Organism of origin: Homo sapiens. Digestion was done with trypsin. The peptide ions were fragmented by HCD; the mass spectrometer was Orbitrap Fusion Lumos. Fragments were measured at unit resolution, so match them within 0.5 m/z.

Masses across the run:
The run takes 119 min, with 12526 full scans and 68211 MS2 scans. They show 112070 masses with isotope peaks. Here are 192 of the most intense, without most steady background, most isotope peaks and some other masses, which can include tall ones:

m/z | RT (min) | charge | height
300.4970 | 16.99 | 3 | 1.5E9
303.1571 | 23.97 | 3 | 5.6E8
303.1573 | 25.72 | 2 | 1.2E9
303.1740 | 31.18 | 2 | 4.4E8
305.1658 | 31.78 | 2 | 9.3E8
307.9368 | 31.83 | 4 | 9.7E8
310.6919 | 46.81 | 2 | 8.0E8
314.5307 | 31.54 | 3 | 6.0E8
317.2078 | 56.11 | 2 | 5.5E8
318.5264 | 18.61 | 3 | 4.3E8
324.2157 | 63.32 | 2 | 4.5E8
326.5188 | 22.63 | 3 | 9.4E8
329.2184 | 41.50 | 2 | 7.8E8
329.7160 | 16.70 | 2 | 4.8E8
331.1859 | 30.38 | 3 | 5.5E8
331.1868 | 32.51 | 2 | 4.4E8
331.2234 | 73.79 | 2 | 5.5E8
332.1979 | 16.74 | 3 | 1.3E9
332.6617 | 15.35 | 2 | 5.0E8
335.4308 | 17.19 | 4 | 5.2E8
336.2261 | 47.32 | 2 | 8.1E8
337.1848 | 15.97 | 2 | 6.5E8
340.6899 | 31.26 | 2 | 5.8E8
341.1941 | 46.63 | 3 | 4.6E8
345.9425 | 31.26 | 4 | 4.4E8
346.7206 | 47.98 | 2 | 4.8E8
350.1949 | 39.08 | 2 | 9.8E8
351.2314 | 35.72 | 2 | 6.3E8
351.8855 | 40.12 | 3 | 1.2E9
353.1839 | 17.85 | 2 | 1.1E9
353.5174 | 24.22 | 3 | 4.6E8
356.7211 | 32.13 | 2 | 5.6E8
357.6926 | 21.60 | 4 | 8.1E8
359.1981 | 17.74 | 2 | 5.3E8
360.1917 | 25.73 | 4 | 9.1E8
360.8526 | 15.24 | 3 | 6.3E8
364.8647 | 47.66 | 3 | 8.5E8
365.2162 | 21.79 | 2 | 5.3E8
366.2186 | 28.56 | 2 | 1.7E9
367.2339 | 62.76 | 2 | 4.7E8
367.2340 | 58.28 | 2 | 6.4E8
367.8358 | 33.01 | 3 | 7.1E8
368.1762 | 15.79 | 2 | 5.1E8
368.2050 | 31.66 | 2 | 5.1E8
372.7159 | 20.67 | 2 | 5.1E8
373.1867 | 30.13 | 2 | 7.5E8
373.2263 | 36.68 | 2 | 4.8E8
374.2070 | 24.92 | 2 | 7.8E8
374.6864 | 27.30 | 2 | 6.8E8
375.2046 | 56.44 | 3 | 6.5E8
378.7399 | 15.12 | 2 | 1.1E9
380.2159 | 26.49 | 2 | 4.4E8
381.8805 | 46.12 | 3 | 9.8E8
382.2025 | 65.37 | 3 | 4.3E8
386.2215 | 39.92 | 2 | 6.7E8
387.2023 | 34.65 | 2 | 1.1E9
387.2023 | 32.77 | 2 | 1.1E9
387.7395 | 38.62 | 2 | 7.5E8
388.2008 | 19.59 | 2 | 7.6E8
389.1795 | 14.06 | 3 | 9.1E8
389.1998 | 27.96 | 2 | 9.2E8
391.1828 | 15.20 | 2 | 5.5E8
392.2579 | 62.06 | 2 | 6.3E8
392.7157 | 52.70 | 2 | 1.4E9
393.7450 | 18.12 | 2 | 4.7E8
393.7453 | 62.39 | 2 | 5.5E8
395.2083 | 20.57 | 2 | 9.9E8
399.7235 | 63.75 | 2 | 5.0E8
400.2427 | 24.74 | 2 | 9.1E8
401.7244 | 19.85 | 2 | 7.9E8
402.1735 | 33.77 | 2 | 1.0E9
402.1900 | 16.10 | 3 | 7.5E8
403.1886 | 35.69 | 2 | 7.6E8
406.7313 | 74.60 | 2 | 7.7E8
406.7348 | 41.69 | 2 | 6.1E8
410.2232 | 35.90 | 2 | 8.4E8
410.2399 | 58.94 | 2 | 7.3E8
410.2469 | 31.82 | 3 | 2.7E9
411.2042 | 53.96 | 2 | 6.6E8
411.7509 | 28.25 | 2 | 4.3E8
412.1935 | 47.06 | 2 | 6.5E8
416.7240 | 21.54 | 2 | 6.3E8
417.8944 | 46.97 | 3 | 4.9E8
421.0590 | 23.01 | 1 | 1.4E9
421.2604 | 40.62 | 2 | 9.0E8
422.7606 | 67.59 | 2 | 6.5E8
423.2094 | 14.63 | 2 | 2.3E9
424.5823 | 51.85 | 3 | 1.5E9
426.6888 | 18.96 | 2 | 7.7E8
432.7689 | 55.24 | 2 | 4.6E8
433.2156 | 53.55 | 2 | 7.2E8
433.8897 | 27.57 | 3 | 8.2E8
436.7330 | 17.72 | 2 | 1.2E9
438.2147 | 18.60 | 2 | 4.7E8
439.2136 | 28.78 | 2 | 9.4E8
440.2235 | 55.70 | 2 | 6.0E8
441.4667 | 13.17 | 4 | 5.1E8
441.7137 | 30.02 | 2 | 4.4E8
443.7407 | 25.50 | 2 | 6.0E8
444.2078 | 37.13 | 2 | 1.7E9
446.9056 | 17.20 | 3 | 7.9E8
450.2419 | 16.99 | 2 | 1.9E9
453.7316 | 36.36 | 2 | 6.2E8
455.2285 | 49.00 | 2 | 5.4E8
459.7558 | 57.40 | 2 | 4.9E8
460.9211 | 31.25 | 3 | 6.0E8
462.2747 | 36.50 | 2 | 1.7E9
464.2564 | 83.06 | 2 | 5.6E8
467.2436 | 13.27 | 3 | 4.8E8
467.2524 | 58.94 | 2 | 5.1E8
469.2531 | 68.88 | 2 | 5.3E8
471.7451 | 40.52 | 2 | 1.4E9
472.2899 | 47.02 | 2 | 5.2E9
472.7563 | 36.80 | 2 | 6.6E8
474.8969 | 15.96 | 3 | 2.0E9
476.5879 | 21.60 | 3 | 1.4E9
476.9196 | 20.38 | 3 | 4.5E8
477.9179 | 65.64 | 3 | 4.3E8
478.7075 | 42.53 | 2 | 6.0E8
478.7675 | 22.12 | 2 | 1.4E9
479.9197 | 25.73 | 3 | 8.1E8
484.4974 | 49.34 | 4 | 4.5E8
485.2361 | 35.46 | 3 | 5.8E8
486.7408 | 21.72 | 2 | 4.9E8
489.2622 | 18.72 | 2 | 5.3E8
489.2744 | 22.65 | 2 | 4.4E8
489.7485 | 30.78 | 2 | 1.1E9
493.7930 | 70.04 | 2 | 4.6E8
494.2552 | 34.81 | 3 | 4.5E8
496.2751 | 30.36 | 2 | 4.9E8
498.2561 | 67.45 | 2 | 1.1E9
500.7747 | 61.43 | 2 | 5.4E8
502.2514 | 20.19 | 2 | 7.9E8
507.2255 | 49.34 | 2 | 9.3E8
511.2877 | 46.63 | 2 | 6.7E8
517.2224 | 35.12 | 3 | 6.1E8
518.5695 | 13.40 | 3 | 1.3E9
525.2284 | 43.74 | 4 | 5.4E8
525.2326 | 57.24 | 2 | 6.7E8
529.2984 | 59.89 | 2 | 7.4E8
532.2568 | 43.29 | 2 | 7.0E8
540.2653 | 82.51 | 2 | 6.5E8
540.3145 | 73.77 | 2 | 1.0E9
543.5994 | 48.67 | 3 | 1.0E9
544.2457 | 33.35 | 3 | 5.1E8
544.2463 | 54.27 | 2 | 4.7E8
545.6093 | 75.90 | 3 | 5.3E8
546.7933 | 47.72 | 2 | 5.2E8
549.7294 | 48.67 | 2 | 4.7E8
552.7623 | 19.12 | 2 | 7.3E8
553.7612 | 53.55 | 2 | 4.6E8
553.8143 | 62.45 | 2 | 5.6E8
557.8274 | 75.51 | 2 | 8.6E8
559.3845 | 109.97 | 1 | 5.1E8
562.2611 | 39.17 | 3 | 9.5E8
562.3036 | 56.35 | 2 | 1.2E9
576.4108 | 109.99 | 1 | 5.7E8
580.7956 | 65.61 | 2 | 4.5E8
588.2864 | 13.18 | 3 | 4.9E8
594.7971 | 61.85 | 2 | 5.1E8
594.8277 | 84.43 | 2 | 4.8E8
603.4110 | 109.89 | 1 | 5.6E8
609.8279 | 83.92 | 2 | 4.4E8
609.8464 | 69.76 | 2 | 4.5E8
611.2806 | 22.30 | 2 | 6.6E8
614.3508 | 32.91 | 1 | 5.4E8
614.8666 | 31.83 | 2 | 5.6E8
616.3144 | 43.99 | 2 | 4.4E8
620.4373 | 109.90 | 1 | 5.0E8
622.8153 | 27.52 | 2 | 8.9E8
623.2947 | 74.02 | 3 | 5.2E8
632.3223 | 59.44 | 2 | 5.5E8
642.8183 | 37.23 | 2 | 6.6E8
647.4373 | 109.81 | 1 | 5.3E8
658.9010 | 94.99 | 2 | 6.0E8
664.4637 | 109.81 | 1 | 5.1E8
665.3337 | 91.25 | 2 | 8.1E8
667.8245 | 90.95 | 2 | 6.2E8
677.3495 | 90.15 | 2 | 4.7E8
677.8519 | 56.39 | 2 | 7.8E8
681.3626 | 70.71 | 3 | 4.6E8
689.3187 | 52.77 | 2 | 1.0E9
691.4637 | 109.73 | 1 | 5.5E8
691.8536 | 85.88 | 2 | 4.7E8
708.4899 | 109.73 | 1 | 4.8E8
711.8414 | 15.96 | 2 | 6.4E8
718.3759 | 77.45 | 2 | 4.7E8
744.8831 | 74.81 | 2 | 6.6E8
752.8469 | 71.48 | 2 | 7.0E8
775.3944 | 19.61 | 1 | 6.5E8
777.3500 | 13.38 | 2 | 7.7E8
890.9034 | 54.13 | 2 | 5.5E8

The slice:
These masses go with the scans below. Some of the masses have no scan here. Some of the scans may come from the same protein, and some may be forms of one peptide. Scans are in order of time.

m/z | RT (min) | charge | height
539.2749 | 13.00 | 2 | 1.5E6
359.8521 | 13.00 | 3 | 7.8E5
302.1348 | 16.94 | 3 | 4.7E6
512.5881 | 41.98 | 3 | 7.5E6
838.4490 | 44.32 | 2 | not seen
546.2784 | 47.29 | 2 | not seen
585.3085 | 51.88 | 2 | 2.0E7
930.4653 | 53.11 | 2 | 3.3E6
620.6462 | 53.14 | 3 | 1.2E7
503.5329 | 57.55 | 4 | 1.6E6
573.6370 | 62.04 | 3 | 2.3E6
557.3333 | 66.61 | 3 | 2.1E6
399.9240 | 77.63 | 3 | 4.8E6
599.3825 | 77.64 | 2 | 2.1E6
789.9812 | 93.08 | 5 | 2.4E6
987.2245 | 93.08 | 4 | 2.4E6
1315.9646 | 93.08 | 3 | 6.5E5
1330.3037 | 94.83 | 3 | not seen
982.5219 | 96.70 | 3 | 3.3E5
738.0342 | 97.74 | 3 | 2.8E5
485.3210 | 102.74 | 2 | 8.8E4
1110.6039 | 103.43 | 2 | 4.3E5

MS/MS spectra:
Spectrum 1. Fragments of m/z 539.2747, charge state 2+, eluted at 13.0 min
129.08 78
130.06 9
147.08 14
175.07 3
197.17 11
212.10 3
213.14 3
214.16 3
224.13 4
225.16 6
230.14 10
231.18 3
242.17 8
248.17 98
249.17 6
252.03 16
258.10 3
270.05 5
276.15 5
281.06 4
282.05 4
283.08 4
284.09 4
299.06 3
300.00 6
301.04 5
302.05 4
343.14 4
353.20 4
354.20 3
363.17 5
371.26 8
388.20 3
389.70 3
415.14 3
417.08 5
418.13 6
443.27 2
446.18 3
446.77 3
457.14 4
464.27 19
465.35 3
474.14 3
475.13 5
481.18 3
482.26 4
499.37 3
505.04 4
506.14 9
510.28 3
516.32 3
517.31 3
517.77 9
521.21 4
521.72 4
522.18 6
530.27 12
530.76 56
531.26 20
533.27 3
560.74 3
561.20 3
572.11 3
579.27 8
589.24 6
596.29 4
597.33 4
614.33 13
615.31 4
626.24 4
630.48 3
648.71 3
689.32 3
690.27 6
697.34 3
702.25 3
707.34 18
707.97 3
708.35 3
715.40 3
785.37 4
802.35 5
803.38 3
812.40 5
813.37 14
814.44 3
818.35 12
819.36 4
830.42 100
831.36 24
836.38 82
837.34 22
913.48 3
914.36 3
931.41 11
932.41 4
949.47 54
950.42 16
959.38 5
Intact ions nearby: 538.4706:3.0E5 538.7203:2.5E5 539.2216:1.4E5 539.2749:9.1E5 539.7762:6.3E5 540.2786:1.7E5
Best hit: KIEQDTDTK
Certainty: 99%
Labelled peaks:
830.42  b7
248.17  y2
836.38  y7
129.08  y1-H2O
530.76  precursor-H2O++
949.47  y8
831.36  b7 isotope
837.34  y7 isotope
531.26  precursor-NH3++
464.27  y4
707.34  y6
950.42  y8 isotope
147.08  y1
813.37  b7-NH3
614.33  b5
818.35  y7-H2O
931.41  b8
230.14  y2-H2O
579.27  y5
371.26  b3
242.17  b2
225.16  b2-NH3
690.27  y6-NH3
363.17  y3
812.40  b7-H2O
615.31  b5 isotope
596.29  b5-H2O
353.20  b3-H2O
482.26  b4-NH3
913.48  b8-H2O
689.32  y6-H2O
465.35  y4 isotope
214.16  a2
499.37  b4
814.44  b7-NH3 isotope
697.34  b6-H2O
715.40  b6

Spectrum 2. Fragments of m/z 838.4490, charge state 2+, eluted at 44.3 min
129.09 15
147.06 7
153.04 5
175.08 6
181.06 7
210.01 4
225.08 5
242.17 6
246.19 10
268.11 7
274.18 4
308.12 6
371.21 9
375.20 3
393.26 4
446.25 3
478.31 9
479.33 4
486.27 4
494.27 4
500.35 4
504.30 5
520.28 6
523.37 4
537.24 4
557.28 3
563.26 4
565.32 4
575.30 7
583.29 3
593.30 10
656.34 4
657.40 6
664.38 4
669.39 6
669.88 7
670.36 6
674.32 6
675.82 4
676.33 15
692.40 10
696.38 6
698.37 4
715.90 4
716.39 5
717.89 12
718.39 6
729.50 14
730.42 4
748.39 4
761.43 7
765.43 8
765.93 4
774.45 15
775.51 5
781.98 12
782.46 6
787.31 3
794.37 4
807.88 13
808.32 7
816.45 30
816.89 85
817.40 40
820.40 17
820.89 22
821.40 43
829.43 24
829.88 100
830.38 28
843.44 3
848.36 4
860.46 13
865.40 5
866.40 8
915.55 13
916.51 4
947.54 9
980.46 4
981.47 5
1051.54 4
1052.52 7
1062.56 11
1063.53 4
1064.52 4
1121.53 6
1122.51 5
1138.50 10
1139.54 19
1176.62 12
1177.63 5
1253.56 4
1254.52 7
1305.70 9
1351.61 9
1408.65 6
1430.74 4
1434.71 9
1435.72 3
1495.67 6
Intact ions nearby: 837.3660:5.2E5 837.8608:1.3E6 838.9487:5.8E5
Best hit: IKEENFVSPKEEVK
Certainty: 99%
Labelled peaks:
829.88  precursor-H2O++
816.45  y7
129.09  y1-H2O
729.50  y6
860.46  b7
915.55  y8
781.98  y13++
717.89  y12++
1176.62  y10
1062.56  y9
246.19  y2
1434.71  y12
371.21  b3
1305.70  y11
947.54  b8
765.43  b13++
147.06  y1
761.43  b6
242.17  b2
225.08  b2-NH3
1177.63  y10 isotope
504.30  y4
1063.53  y9 isotope
486.27  y4-H2O
730.42  y6 isotope
1430.74  b12
916.51  y8 isotope
500.35  b4
1435.72  y12 isotope
375.20  y3
843.44  b7-NH3

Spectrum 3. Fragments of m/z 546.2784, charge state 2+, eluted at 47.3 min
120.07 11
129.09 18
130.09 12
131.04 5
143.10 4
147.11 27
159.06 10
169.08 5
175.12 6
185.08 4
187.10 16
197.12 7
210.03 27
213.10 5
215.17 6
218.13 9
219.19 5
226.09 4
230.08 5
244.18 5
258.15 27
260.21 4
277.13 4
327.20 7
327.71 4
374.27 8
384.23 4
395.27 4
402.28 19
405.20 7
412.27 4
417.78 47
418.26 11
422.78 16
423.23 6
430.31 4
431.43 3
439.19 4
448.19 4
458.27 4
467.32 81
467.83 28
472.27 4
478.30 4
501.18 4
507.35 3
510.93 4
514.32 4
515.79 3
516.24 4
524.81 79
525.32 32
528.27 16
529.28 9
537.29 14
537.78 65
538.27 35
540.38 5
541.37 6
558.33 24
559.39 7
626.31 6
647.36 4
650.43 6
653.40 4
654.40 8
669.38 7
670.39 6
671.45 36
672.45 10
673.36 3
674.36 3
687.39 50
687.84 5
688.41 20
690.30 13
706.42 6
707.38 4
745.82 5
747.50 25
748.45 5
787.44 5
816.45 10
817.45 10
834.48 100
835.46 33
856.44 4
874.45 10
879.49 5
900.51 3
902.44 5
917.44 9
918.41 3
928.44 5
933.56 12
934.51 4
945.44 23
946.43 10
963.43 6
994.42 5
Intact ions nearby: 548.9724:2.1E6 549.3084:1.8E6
Best hit: (carb)-DVFERPSAK
Certainty: 85%
Labelled peaks:
834.48  y7
467.32  y8++
687.39  y6
417.78  y7++
835.46  y7 isotope
147.11  y1
258.15  b2
558.33  y5
945.44  b8
402.28  y4
129.09  y1-H2O
537.29  precursor-H2O++
690.30  b5
933.56  y8
120.07  imm. F
816.45  y7-H2O
874.45  b7
159.06  b1
946.43  b8 isotope
218.13  y2
917.44  a8
405.20  b3
669.38  y6-H2O
559.39  y5 isotope
540.38  y5-H2O
230.08  a2
928.44  b8-NH3
787.44  b6
856.44  b7-H2O
934.51  y8 isotope
516.24  b4-H2O
384.23  y4-H2O

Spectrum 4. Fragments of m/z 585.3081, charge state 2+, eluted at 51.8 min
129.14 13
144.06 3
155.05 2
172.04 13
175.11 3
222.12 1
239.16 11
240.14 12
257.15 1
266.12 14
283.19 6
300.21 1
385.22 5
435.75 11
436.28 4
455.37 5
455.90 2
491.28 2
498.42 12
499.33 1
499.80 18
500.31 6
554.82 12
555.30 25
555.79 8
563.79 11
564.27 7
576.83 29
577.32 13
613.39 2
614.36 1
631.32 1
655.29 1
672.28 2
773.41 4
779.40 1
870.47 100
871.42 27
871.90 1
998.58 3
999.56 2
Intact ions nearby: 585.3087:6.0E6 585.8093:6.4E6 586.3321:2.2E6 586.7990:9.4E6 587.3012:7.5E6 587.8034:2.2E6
Best hit: (carb)-QKPC(cam)DLPLR
Certainty: 85%
Labelled peaks:
870.47  y7
871.42  y7 isotope
499.80  y8++
172.04  b1
498.42  y4
435.75  y7++
283.19  b2-NH3
385.22  y3
773.41  y6
998.58  y8
175.11  y1
144.06  a1
613.39  y5
672.28  b5
999.56  y8 isotope
499.33  y4 isotope
655.29  b5-NH3
614.36  y5 isotope
300.21  b2

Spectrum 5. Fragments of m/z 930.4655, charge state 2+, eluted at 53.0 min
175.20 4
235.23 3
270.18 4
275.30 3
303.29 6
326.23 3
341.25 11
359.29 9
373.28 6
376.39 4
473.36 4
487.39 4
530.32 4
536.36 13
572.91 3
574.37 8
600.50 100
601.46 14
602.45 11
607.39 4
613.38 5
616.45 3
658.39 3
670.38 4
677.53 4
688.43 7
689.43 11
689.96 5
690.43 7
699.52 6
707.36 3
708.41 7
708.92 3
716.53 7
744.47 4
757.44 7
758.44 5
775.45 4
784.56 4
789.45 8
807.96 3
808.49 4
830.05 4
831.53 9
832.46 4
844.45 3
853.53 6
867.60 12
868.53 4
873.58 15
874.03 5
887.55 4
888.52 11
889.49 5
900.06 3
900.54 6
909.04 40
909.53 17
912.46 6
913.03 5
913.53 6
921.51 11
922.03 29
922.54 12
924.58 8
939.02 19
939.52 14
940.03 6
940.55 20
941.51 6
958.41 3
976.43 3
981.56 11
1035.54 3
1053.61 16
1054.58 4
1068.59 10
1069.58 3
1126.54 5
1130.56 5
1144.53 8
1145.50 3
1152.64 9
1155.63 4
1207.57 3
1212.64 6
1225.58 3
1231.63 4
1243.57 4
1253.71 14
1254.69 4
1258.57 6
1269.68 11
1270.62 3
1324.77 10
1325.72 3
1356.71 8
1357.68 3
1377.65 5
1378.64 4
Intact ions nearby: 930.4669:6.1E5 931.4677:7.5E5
Best hit: (carb)-ASGNYATVISHNPETKK
Certainty: 90%
Labelled peaks:
940.55  y8
1053.61  y9
873.58  y16++
1253.71  y11
536.36  b5
921.51  precursor-H2O++
1324.77  y12
1152.64  y10
359.29  y3-NH3
789.45  b8-H2O
1144.53  b11
716.53  y6
708.41  b7
941.51  y8 isotope
853.53  y7
373.28  b4
1258.57  b12
1126.54  b11-H2O
607.39  b6
1254.69  y11 isotope
376.39  y3
1054.58  y9 isotope
487.39  y4-H2O
744.47  y13++
1035.54  y9-H2O
275.30  y2
1145.50  b11 isotope
1325.72  y12 isotope

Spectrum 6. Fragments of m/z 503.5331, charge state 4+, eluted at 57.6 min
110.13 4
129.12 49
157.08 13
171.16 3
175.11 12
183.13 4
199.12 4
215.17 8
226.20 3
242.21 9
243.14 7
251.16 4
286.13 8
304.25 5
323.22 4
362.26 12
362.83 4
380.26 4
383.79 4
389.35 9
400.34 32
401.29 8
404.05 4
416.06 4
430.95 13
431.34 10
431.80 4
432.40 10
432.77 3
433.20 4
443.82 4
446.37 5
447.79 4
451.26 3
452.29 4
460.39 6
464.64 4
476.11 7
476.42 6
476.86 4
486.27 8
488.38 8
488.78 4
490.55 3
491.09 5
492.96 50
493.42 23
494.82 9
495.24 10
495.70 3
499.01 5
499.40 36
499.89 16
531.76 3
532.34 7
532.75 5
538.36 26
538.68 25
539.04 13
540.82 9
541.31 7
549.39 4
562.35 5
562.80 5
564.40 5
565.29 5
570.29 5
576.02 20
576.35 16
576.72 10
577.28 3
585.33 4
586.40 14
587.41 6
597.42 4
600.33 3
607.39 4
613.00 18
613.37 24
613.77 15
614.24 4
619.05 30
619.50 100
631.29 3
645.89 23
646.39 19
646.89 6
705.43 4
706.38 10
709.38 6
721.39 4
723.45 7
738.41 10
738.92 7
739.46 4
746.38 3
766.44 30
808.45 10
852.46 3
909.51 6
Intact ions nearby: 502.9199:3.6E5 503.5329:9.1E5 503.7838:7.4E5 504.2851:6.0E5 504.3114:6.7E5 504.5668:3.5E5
Best hit: (carb)-IELHGKPIEVEHSVPKR
Certainty: 70%
Labelled peaks:
619.50  y16+++
492.96  y13+++
129.12  a1
499.40  y4
400.34  y3
538.36  y14+++ or b14+++
645.89  y11++
576.02  y15+++
586.40  y5
157.08  b1
362.26  y6++
175.11  y1
706.38  y6-NH3
738.41  y13++
540.82  y9++
286.13  b2
401.29  y3 isotope
723.45  y6
587.41  y5 isotope
597.42  y10++
110.13  imm. H
721.39  b6
852.46  y7

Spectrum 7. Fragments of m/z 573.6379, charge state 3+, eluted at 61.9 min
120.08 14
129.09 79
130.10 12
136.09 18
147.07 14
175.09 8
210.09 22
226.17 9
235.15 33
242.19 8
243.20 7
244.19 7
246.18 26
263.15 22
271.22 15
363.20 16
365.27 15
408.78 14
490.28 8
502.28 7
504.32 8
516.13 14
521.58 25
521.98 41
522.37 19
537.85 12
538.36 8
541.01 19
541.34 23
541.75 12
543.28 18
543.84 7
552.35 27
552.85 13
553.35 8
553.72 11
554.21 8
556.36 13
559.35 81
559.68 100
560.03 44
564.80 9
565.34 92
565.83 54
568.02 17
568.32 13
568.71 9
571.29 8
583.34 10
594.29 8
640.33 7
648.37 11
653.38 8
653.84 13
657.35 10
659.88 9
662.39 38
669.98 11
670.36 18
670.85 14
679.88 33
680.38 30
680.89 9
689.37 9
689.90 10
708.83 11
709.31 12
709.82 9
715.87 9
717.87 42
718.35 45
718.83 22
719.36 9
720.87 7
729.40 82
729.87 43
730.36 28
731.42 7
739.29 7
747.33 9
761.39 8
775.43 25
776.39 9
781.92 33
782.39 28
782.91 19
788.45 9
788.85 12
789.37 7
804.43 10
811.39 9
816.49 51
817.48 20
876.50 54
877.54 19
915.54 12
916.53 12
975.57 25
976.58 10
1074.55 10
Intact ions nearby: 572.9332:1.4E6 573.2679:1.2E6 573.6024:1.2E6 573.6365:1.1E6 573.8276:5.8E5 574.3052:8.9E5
Against scan 2, this peptide measures about 43.01 Da heavier. Shared peaks include that scan's y1, y2, y4, y6, y7, y8, y12++ and y13++. Shifted by that mass: scan 2's b4 to 543.28, b6 to 804.43.
Best hit: (carb)-IKEENFVSPKEEVK
Certainty: 80%
Also possible: IK(carb)EENFVSPKEEVK [5%]
Too few site-determining ions to place the modification firmly.
Labelled peaks (top candidate):
729.40  y6
129.09  a1 or y1-H2O
816.49  y7
718.35  y12++
521.98  y13+++
781.92  y13++
246.18  y2
817.48  y7 isotope
543.28  b4
408.78  y7++
147.07  y1
120.08  imm. F
915.54  y8
804.43  b6
657.35  b5
653.38  y11++
504.32  y4
640.33  b5-NH3

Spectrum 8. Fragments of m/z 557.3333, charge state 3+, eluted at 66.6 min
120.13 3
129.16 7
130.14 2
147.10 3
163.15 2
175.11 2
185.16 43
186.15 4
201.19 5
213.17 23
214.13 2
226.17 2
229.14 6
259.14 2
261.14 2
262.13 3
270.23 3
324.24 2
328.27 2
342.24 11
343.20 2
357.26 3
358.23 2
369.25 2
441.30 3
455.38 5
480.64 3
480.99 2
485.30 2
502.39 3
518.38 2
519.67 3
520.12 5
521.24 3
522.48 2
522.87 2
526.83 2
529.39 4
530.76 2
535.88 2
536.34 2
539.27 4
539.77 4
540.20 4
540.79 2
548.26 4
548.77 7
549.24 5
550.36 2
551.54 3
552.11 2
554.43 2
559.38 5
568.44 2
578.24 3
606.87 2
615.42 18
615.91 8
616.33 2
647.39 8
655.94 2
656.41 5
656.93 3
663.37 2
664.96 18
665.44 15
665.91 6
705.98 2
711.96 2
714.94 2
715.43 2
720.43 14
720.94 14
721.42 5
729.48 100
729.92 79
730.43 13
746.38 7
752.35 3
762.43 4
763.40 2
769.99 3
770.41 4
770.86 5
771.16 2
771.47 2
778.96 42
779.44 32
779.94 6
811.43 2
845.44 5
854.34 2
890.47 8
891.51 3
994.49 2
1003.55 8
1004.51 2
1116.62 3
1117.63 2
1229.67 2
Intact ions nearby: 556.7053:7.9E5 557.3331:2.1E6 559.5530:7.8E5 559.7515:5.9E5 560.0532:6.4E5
Best hit: IVEVLLIKDRETNK
Certainty: 99%
Labelled peaks:
729.48  y12++
185.16  a2
778.96  y13++
213.17  b2
664.96  y11++
615.42  y10++
720.43  y12-H2O++
342.24  b3
890.47  y7
647.39  y5
1003.55  y8
129.16  y1-H2O
502.39  y8++
1116.62  y9
891.51  y7 isotope
147.10  y1
441.30  b4
1117.63  y9 isotope
1004.51  y8 isotope

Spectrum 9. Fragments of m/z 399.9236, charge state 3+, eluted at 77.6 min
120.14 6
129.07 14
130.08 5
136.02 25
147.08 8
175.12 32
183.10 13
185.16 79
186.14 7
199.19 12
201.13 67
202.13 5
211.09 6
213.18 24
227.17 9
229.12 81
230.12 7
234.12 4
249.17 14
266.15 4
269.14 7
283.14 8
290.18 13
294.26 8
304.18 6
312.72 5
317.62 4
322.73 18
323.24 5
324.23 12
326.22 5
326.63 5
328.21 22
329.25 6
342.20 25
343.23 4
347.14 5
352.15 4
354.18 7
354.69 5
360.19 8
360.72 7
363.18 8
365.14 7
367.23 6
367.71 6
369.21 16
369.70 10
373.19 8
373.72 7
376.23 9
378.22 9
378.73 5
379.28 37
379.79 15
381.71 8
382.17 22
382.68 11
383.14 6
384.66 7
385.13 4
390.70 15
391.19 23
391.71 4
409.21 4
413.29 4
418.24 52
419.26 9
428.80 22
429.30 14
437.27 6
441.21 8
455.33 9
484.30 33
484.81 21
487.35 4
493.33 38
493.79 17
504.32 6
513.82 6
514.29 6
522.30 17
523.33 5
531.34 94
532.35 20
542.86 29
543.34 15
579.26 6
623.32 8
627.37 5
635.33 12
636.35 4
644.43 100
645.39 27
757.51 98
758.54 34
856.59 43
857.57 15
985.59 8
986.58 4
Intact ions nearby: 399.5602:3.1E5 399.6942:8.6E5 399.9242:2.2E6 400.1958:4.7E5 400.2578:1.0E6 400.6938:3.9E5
Against scan 8, this peptide measures about 472.23 Da lighter. Shared peaks include scan 8's b2, b3 and b4. Shifted by that mass, divided by the ion's charge: that scan's y5 to 175.12 (y1 here), y7 to 418.24 (y3 here), y8 to 531.34 (y4 here), y8++ to 266.15 (y4++ here), y9 to 644.43 (y5 here).
Best hit: IVEVLLIKDR
Certainty: 99%
Labelled peaks:
644.43  y5
757.51  y6
531.34  y4
185.16  a2
418.24  y3
856.59  y7
493.33  y8++
379.28  y6++
758.54  y6 isotope
175.12  y1
542.86  y9++
645.39  y5 isotope
342.20  b3
213.18  b2
428.80  y7++
532.35  y4 isotope
322.73  y5++
857.57  y7 isotope
390.70  b7++
290.18  y2
324.23  b3-H2O
419.26  y3 isotope
441.21  b4
985.59  y8
514.29  y4-NH3
986.58  y8 isotope
266.15  y4++

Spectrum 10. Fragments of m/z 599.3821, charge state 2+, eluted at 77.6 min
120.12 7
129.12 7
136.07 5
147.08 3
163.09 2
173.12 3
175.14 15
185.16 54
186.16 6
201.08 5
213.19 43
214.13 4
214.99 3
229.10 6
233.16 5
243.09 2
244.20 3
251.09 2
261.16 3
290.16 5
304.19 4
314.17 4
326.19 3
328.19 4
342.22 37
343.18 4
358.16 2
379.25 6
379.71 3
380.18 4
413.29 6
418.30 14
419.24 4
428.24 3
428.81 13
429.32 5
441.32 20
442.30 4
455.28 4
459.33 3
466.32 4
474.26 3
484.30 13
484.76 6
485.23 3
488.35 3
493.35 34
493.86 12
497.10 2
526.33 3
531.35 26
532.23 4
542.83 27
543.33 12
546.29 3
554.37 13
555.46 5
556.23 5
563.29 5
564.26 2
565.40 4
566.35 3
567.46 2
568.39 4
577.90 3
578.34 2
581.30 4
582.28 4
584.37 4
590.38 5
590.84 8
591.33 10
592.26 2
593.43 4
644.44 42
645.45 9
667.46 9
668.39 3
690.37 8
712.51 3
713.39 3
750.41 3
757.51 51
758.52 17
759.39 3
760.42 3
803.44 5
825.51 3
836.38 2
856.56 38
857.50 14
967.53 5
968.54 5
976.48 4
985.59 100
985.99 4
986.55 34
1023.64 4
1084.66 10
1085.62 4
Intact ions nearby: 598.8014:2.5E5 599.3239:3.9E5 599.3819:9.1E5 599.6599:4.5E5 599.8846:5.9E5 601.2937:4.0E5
The same neutral mass as scan 9, at another charge and at about the same time. The peaks in common include scan 9's y4, y5, y6, y7, y7++, y8, y8++ and y9++.
Best hit: IVEVLLIKDR
Certainty: 99%
Labelled peaks:
985.59  y8
185.16  a2
757.51  y6
213.19  b2
644.44  y5
856.56  y7
342.22  b3
493.35  y8++
542.83  y9++
531.35  y4
441.32  b4
758.52  y6 isotope
175.14  y1
418.30  y3
857.50  y7 isotope
484.30  y8-H2O++
554.37  b5
428.81  y7++
1084.66  y9
645.45  y5 isotope
667.46  b6
413.29  a4
290.16  y2
555.46  b5 isotope
1085.62  y9 isotope
419.24  y3 isotope
532.23  y4 isotope
442.30  b4 isotope
1023.64  b9
668.39  b6 isotope

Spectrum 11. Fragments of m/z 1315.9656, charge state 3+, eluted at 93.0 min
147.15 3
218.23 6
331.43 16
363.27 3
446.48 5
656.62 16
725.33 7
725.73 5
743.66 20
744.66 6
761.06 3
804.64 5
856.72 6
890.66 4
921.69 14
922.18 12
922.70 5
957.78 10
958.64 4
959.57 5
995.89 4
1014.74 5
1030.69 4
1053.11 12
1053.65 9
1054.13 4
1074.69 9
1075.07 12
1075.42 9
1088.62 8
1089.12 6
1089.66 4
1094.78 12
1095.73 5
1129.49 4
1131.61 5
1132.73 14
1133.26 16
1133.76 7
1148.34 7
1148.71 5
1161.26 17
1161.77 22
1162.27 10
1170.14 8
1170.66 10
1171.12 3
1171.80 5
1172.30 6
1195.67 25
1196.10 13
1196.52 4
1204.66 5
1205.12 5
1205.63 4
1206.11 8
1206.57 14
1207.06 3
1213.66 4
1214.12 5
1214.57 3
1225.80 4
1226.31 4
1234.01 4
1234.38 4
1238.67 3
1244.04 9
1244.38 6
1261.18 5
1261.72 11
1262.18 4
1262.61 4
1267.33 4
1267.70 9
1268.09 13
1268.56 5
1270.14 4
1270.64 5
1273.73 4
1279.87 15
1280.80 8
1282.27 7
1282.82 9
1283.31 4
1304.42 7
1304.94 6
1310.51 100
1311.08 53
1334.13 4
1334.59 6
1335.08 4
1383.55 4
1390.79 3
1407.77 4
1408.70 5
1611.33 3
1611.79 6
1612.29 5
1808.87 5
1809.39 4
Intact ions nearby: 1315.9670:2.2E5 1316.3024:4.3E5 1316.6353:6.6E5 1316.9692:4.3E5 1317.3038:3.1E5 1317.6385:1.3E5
Best hit: C(cam)SDAAGYPHATHDLEGPPLDAYSIQGQHTISPLDLAK
Certainty: 99%
Labelled peaks:
1195.67  y34+++
743.66  y7
1161.26  y22++ or b22-H2O++
331.43  y3
656.62  y6
1279.87  y12
1132.73  y21++
921.69  y17++
1053.11  b20++
1094.78  y10
957.78  y9
1267.70  b36+++
1075.42  y20-H2O++
1244.04  b35+++
1074.69  y30+++
1170.14  b22++
1088.62  b21++
1280.80  y12 isotope
1206.11  b34+++
725.33  b7
1282.27  y24++
744.66  y7 isotope
856.72  y8
218.23  y2
1131.61  b11
446.48  y4
1095.73  y10 isotope
959.57  b9
1225.80  y23++
1030.69  b10
1213.66  b23++
958.64  y9 isotope
890.66  b17++
1270.14  b24++
761.06  y14++
363.27  b3

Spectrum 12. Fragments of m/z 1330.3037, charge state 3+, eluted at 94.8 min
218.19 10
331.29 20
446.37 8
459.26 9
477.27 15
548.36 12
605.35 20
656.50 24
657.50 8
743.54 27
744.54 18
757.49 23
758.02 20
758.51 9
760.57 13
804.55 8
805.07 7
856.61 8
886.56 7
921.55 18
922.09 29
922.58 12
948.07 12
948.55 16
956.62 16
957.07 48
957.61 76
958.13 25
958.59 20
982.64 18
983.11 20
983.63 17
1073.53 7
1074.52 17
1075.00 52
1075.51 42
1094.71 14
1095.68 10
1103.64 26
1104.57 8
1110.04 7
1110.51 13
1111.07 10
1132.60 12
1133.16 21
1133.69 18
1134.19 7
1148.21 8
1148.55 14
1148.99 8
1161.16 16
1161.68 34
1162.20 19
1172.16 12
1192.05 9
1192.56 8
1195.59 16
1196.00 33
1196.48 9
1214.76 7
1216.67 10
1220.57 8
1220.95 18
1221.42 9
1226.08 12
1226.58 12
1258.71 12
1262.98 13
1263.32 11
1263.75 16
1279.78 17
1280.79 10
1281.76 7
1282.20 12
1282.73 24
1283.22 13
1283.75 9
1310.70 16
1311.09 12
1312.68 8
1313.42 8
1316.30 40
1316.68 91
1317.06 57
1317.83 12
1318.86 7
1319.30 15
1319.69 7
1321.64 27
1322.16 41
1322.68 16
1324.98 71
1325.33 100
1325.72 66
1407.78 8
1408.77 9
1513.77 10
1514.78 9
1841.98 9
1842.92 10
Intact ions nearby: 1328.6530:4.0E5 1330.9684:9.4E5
Against scan 11, the neutral mass is about 43.01 Da heavier. Shared peaks include scan 11's y8, y9, y10, y12, y17++, y21++, y24++ and y34+++. Moved by the same mass, divided by the ion's charge: scan 11's b10 to 1073.53, b20++ to 1074.52, b21++ to 1110.04, b34+++ to 1220.57.
Best hit: (carb)-C(cam)SDAAGYPHATHDLEGPPLDAYSIQGQHTISPLDLAK
Certainty: 55%
Labelled peaks:
957.61  y9
743.54  y7
656.50  y6
605.35  b6
331.29  y3
921.55  y17++
1074.52  b20++
1279.78  y12
1195.59  y34+++
1161.16  y22++
477.27  b4
1094.71  y10
1262.98  y36+++
1226.08  b23-H2O++ or y23++
1282.20  y24++
1132.60  y21++
1842.92  y17 isotope
218.19  y2
1095.68  y10 isotope
1280.79  y12 isotope
1841.98  y17
459.26  b4-H2O
1148.21  y32+++
804.55  y15++
1407.78  y13
1220.57  b34+++
446.37  y4
856.61  y8
657.50  y6 isotope
1073.53  b10
1110.04  b21++

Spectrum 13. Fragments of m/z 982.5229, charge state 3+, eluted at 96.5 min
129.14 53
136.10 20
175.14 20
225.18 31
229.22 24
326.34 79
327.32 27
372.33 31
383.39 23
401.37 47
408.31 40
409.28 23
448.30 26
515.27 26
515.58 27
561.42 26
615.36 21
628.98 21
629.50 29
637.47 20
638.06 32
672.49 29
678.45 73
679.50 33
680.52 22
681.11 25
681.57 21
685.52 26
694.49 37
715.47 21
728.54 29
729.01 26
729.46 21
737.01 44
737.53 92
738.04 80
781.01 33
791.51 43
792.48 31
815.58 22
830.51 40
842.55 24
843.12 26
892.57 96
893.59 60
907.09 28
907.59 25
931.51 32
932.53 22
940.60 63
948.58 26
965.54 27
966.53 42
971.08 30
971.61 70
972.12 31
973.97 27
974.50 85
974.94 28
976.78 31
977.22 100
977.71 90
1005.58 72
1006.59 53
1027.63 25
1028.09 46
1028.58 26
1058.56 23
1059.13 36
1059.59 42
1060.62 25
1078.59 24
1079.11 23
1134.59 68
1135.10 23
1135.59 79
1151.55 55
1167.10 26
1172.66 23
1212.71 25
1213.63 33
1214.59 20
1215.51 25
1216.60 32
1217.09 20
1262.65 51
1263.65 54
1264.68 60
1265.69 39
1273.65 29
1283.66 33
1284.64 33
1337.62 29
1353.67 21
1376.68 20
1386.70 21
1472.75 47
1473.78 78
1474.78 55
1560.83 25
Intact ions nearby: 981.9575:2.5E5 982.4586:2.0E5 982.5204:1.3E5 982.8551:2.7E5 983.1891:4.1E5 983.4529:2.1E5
Relative to scan 1, the neutral mass is about 1868.01 Da heavier. Shared peaks include scan 1's b6, b7 and b8.
Best hit: KIEQDTDTKITISPLQELTLYNPER
Certainty: 99%
Labelled peaks:
892.57  y7
737.53  b13++
1473.78  b13
678.45  y5
1005.58  y8
1134.59  y9
893.59  y7 isotope
1474.78  b13 isotope
1006.59  y8 isotope
1262.65  y10
401.37  y3
1472.75  y12
737.01  y12++
791.51  y6
1059.59  b9
830.51  b7
679.50  y5 isotope
1216.60  b21++
931.51  b8
225.18  b2-NH3
976.78  precursor-H2O+++
971.08  b17++
1273.65  b11
672.49  y17+++
1167.10  y20++
515.27  y4
1060.62  b9 isotope
1027.63  b18++
842.55  b15++
1135.10  b20++
1172.66  b10
1058.56  y18++
932.53  b8 isotope
715.47  b6
1386.70  b12 or b24++
637.47  b11++
136.10  imm. Y
175.14  y1

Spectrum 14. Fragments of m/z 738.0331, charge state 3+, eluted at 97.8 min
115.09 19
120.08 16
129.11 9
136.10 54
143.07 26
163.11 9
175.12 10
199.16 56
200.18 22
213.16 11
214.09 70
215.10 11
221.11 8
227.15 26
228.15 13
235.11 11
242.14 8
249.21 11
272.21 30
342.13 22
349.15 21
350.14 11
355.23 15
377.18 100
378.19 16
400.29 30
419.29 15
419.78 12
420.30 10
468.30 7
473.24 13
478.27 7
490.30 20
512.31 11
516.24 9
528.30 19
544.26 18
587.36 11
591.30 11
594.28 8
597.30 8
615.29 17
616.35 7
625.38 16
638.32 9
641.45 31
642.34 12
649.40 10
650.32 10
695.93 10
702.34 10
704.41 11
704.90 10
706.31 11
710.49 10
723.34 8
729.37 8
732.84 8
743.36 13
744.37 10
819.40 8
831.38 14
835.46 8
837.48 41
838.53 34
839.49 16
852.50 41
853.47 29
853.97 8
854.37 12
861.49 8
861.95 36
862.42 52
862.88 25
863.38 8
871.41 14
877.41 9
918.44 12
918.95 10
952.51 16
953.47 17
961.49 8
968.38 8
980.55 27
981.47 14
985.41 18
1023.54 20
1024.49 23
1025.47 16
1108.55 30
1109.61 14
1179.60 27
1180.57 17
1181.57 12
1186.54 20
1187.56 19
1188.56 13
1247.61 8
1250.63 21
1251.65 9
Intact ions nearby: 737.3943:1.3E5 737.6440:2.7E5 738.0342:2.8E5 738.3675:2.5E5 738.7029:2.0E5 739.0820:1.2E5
Best hit: (carb)-VAYIPDEMAAQQNPLQQPR
Certainty: 90%
Labelled peaks:
377.18  b3
214.09  b2
136.10  imm. Y
852.50  y7
861.95  y15++
641.45  y5
272.21  y2
1108.55  y9
400.29  y3
980.55  y8
1179.60  y10
143.07  b1
349.15  a3
1250.63  y11
490.30  b4
115.09  a1
528.30  y4
1180.57  y10 isotope
378.19  b3 isotope
981.47  y8 isotope
831.38  b7
1109.61  y9 isotope
918.44  y16++
642.34  y5 isotope
587.36  b5
702.34  b6
175.12  y1
1251.65  y11 isotope
835.46  y7-NH3

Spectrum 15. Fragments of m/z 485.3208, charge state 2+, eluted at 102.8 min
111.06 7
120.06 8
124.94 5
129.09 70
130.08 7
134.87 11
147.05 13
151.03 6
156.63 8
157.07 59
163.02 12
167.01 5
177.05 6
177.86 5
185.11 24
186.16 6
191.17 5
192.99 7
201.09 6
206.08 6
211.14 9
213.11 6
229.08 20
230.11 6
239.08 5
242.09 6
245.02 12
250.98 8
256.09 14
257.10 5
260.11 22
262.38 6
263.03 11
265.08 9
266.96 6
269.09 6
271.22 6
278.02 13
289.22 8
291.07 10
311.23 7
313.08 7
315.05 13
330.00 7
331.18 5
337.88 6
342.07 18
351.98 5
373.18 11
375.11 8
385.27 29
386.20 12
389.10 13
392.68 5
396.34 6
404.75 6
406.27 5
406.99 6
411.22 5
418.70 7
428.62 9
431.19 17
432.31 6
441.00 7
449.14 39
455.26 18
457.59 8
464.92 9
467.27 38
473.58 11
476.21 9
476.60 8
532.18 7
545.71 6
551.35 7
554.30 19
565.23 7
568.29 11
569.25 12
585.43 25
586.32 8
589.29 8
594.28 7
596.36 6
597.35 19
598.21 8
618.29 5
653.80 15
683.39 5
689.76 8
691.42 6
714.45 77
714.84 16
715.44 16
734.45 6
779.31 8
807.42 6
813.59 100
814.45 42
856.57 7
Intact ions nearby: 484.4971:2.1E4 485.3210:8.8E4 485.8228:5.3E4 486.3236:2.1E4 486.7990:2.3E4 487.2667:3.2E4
Best hit: (carb)-IVEVLLIK
Certainty: 90%
Labelled peaks:
813.59  y7
714.45  y6
129.09  a1
157.07  b1
814.45  y7 isotope
385.27  b3
585.43  y5
260.11  y2
597.35  b5
256.09  b2
147.05  y1
373.18  y3
476.21  precursor-H2O++
586.32  y5 isotope
598.21  b5 isotope

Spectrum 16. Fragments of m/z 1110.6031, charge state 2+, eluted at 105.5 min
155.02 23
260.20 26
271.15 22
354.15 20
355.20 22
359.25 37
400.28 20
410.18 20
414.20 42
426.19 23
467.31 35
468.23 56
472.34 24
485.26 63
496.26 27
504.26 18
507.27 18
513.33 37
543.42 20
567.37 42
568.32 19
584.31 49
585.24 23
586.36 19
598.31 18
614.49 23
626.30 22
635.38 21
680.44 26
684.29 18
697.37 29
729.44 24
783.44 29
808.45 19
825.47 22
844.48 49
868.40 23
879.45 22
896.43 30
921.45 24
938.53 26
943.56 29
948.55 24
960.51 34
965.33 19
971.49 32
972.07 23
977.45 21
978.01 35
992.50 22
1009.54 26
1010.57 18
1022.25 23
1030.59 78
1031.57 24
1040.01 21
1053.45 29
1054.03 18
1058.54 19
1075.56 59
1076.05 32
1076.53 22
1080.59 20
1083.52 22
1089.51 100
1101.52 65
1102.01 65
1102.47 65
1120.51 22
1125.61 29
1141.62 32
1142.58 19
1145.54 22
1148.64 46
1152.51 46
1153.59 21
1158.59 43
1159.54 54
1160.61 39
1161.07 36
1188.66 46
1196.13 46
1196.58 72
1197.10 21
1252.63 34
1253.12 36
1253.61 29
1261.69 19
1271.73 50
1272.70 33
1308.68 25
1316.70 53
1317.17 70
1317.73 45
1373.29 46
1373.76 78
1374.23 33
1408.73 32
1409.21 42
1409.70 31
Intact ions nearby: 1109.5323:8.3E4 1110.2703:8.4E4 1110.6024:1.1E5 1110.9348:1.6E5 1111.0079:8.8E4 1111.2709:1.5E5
Best hit: (carb)-QVTITGSAASISLAQYLINAR
Certainty: 40%
Labelled peaks:
1102.01  precursor-H2O++
485.26  b4
468.23  b4-NH3
1159.54  b12
1148.64  y10
1160.61  b12 isotope
467.31  b4-H2O
783.44  b8-H2O
948.55  y8
868.40  y17++
355.20  b3-NH3
271.15  b2
626.30  b6-NH3
354.15  b3-H2O
586.36  y5 or b5
1261.69  y11

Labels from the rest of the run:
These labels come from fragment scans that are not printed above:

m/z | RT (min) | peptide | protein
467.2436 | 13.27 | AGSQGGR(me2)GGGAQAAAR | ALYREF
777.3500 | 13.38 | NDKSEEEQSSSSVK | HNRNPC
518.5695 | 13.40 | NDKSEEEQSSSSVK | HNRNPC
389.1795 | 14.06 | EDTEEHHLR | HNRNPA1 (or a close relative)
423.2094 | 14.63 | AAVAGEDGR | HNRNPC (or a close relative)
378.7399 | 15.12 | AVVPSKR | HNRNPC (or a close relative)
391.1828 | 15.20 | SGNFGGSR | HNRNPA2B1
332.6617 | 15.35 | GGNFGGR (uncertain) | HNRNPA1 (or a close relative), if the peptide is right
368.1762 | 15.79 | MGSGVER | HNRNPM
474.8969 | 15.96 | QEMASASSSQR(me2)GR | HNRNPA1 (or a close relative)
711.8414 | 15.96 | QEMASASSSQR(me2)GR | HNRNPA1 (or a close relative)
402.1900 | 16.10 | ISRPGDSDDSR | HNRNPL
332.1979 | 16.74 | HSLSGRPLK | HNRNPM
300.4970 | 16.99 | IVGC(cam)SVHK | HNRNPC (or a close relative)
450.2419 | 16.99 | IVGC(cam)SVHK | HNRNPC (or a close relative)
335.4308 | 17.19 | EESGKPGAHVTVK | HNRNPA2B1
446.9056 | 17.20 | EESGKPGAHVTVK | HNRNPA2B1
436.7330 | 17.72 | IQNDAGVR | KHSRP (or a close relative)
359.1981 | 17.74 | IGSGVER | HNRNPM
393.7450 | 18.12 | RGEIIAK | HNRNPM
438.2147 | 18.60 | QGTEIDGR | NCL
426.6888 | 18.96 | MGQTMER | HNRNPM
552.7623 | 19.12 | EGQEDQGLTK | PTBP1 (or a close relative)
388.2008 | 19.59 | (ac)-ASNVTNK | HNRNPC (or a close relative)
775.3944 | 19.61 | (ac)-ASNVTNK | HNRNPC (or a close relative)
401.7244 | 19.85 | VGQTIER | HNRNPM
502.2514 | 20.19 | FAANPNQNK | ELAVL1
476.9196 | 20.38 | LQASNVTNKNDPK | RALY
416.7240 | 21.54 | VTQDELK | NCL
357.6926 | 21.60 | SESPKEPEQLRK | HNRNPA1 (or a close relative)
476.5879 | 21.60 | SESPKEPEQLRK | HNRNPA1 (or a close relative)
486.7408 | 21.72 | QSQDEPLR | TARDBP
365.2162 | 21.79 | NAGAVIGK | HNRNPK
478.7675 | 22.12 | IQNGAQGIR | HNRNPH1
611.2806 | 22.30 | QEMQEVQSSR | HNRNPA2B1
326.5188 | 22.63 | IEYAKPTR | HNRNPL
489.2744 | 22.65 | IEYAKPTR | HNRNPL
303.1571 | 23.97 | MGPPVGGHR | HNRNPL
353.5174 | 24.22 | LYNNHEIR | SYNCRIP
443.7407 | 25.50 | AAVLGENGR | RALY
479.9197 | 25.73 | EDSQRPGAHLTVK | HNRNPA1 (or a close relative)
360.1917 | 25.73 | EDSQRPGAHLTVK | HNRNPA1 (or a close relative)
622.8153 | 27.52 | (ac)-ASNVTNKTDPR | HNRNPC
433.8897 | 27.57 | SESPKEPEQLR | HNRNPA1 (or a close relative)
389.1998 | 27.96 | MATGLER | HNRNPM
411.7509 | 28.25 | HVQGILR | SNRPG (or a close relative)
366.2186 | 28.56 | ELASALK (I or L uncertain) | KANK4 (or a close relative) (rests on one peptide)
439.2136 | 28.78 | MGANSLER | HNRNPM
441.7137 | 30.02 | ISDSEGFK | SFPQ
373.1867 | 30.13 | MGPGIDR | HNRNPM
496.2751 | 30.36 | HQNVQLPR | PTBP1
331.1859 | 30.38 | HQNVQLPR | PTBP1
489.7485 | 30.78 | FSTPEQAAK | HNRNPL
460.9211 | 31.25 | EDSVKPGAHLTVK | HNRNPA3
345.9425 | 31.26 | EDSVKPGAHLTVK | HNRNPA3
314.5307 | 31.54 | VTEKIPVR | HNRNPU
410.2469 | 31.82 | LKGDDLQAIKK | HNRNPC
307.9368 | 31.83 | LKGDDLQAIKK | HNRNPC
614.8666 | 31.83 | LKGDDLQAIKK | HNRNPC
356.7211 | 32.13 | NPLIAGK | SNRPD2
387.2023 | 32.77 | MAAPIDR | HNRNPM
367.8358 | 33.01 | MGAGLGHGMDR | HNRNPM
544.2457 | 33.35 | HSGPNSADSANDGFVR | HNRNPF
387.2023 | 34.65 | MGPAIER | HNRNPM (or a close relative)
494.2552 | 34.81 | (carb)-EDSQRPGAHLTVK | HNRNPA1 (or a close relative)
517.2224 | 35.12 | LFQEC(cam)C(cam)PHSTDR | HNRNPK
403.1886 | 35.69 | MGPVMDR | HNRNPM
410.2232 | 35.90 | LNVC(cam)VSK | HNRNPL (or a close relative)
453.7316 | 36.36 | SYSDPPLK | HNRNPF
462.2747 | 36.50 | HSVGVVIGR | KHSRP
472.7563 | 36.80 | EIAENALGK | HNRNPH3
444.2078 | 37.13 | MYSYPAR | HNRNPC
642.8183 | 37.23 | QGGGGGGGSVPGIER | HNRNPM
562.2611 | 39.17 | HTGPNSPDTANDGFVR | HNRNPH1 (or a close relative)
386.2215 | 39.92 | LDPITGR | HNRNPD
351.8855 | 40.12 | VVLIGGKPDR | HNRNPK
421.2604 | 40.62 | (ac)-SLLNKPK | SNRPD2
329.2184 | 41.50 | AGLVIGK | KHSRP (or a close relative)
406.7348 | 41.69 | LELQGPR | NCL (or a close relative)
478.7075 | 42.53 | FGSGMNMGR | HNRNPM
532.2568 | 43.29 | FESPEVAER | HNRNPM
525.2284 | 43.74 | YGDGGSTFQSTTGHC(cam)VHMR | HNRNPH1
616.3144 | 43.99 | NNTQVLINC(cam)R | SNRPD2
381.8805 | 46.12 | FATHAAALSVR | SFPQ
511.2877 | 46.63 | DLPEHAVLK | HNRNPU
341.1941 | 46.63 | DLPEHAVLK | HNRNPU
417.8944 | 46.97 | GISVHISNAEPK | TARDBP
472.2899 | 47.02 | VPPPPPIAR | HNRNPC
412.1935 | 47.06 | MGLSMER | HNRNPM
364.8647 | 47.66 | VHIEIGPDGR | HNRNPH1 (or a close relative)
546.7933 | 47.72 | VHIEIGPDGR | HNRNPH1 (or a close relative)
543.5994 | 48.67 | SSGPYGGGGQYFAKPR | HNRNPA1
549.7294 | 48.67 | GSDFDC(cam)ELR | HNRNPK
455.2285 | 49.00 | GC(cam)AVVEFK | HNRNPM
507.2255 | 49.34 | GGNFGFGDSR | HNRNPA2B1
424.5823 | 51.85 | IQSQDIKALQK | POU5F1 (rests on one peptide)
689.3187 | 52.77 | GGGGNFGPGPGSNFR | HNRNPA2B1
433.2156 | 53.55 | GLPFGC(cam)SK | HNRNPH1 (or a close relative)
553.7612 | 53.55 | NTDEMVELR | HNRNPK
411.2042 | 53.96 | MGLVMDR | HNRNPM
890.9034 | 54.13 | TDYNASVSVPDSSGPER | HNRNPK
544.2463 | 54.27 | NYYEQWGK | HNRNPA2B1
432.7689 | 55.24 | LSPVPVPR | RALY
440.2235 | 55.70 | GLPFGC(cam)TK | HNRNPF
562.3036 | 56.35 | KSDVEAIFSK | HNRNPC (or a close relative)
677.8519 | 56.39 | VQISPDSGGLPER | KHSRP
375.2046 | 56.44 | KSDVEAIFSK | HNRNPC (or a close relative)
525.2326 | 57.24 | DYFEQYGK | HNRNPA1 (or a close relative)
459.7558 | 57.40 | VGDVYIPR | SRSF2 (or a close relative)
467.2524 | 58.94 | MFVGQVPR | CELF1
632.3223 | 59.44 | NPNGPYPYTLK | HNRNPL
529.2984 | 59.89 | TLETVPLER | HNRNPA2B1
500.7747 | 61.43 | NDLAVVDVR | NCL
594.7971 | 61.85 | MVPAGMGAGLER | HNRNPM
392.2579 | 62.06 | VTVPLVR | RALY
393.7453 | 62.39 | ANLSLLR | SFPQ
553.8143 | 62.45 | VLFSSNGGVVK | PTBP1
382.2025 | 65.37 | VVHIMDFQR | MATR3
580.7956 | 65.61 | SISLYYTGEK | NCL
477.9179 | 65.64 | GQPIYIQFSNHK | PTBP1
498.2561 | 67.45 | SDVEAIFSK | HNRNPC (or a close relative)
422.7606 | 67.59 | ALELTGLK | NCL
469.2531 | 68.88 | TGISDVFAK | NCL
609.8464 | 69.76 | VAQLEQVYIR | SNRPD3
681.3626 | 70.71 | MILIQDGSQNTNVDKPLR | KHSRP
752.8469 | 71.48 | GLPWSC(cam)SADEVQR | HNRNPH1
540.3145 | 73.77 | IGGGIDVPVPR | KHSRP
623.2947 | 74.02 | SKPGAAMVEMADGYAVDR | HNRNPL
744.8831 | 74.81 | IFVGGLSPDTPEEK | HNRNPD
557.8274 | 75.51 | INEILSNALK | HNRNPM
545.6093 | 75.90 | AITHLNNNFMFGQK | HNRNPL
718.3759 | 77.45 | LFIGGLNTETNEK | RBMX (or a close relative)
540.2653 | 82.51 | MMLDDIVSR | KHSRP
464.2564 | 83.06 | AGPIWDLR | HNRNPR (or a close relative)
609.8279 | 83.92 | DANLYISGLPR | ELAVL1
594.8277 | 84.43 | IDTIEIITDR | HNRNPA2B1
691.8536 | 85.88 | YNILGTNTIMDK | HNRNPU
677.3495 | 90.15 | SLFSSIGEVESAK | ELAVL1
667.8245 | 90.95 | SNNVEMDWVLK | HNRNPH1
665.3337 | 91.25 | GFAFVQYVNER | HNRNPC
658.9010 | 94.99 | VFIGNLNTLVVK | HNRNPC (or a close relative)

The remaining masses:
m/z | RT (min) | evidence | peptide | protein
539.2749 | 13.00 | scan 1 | KIEQDTDTK | IGF2BP3
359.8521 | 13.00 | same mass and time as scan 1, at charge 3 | KIEQDTDTK | IGF2BP3
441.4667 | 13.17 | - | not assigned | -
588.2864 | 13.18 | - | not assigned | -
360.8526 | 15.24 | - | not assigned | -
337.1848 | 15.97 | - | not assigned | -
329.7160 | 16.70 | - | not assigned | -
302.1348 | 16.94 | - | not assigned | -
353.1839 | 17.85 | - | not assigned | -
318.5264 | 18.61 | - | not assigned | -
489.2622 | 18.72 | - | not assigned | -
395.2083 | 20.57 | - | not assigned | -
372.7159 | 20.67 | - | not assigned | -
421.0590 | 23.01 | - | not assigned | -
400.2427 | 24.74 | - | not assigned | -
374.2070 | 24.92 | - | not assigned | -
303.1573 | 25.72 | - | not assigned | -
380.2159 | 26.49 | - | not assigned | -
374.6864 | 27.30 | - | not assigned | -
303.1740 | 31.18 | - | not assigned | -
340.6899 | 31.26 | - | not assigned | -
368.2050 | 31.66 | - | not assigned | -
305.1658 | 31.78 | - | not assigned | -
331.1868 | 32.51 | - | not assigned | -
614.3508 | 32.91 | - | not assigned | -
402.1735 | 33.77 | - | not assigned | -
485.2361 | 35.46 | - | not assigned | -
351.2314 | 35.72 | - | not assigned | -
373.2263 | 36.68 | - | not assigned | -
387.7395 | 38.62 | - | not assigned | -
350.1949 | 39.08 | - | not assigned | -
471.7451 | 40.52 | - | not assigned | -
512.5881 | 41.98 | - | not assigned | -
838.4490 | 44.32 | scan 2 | IKEENFVSPKEEVK | IGF2BP3
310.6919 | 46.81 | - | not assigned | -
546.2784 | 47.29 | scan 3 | (carb)-DVFERPSAK | MFAP1
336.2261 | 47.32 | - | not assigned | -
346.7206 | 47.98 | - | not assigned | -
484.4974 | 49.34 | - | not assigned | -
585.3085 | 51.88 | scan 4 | (carb)-QKPC(cam)DLPLR | IGF2BP3
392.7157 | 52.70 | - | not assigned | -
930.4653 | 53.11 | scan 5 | (carb)-ASGNYATVISHNPETKK | RPL8
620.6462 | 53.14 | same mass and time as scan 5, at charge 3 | (carb)-ASGNYATVISHNPETKK | RPL8
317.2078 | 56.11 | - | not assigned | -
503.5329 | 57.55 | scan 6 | (carb)-IELHGKPIEVEHSVPKR (uncertain) | IGF2BP3, if the peptide is right
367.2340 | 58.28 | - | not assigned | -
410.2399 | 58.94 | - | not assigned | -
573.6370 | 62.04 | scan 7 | (carb)-IKEENFVSPKEEVK (site uncertain) | IGF2BP3
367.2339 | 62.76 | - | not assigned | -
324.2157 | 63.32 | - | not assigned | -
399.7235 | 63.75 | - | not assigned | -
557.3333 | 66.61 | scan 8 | IVEVLLIKDRETNK | RBMXL1
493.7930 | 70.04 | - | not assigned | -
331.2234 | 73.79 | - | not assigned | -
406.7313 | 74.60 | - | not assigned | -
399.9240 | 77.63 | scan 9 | IVEVLLIKDR | RBMXL1
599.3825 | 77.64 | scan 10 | IVEVLLIKDR | RBMXL1
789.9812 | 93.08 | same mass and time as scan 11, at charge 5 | C(cam)SDAAGYPHATHDLEGPPLDAYSIQGQHTISPLDLAK | PCBP1
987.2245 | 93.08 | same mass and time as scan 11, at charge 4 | C(cam)SDAAGYPHATHDLEGPPLDAYSIQGQHTISPLDLAK | PCBP1
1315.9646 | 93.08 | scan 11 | C(cam)SDAAGYPHATHDLEGPPLDAYSIQGQHTISPLDLAK | PCBP1
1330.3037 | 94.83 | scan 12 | (carb)-C(cam)SDAAGYPHATHDLEGPPLDAYSIQGQHTISPLDLAK (uncertain) | PCBP1, if the peptide is right
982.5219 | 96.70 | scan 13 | KIEQDTDTKITISPLQELTLYNPER | IGF2BP3
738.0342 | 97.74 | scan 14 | (carb)-VAYIPDEMAAQQNPLQQPR | IGF2BP3
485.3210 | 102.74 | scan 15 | (carb)-IVEVLLIK | RBMXL1
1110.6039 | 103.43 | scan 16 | (carb)-QVTITGSAASISLAQYLINAR (only a guess) | PCBP1, if the peptide is right
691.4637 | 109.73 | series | probably an ethoxylated polymer, one of a series with steps of C2H4O | -
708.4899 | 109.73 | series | probably an ethoxylated polymer, one of a series with steps of C2H4O | -
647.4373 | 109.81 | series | probably an ethoxylated polymer, one of a series with steps of C2H4O | -
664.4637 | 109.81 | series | probably an ethoxylated polymer, one of a series with steps of C2H4O | -
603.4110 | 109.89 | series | probably an ethoxylated polymer, one of a series with steps of C2H4O | -
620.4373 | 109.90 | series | probably an ethoxylated polymer, one of a series with steps of C2H4O | -
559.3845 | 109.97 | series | probably an ethoxylated polymer, one of a series with steps of C2H4O | -
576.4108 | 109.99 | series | probably an ethoxylated polymer, one of a series with steps of C2H4O | -

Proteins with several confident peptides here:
- Scans 1, 2, 4, 7, 13 and 14: 5 peptides of Insulin-like growth factor 2 mRNA-binding protein 3 (IGF2BP3, O00425). These scans cover residues 151-169, 191-199, 301-325 and 474-487 of its 579 residues. Scan 6 may belong here too.
- Scans 8, 9, 10 and 15: 3 peptides of RNA binding motif protein, X-linked-like-1 (RBMXL1, Q96E39). These scans cover residues 34-47 of its 390 residues.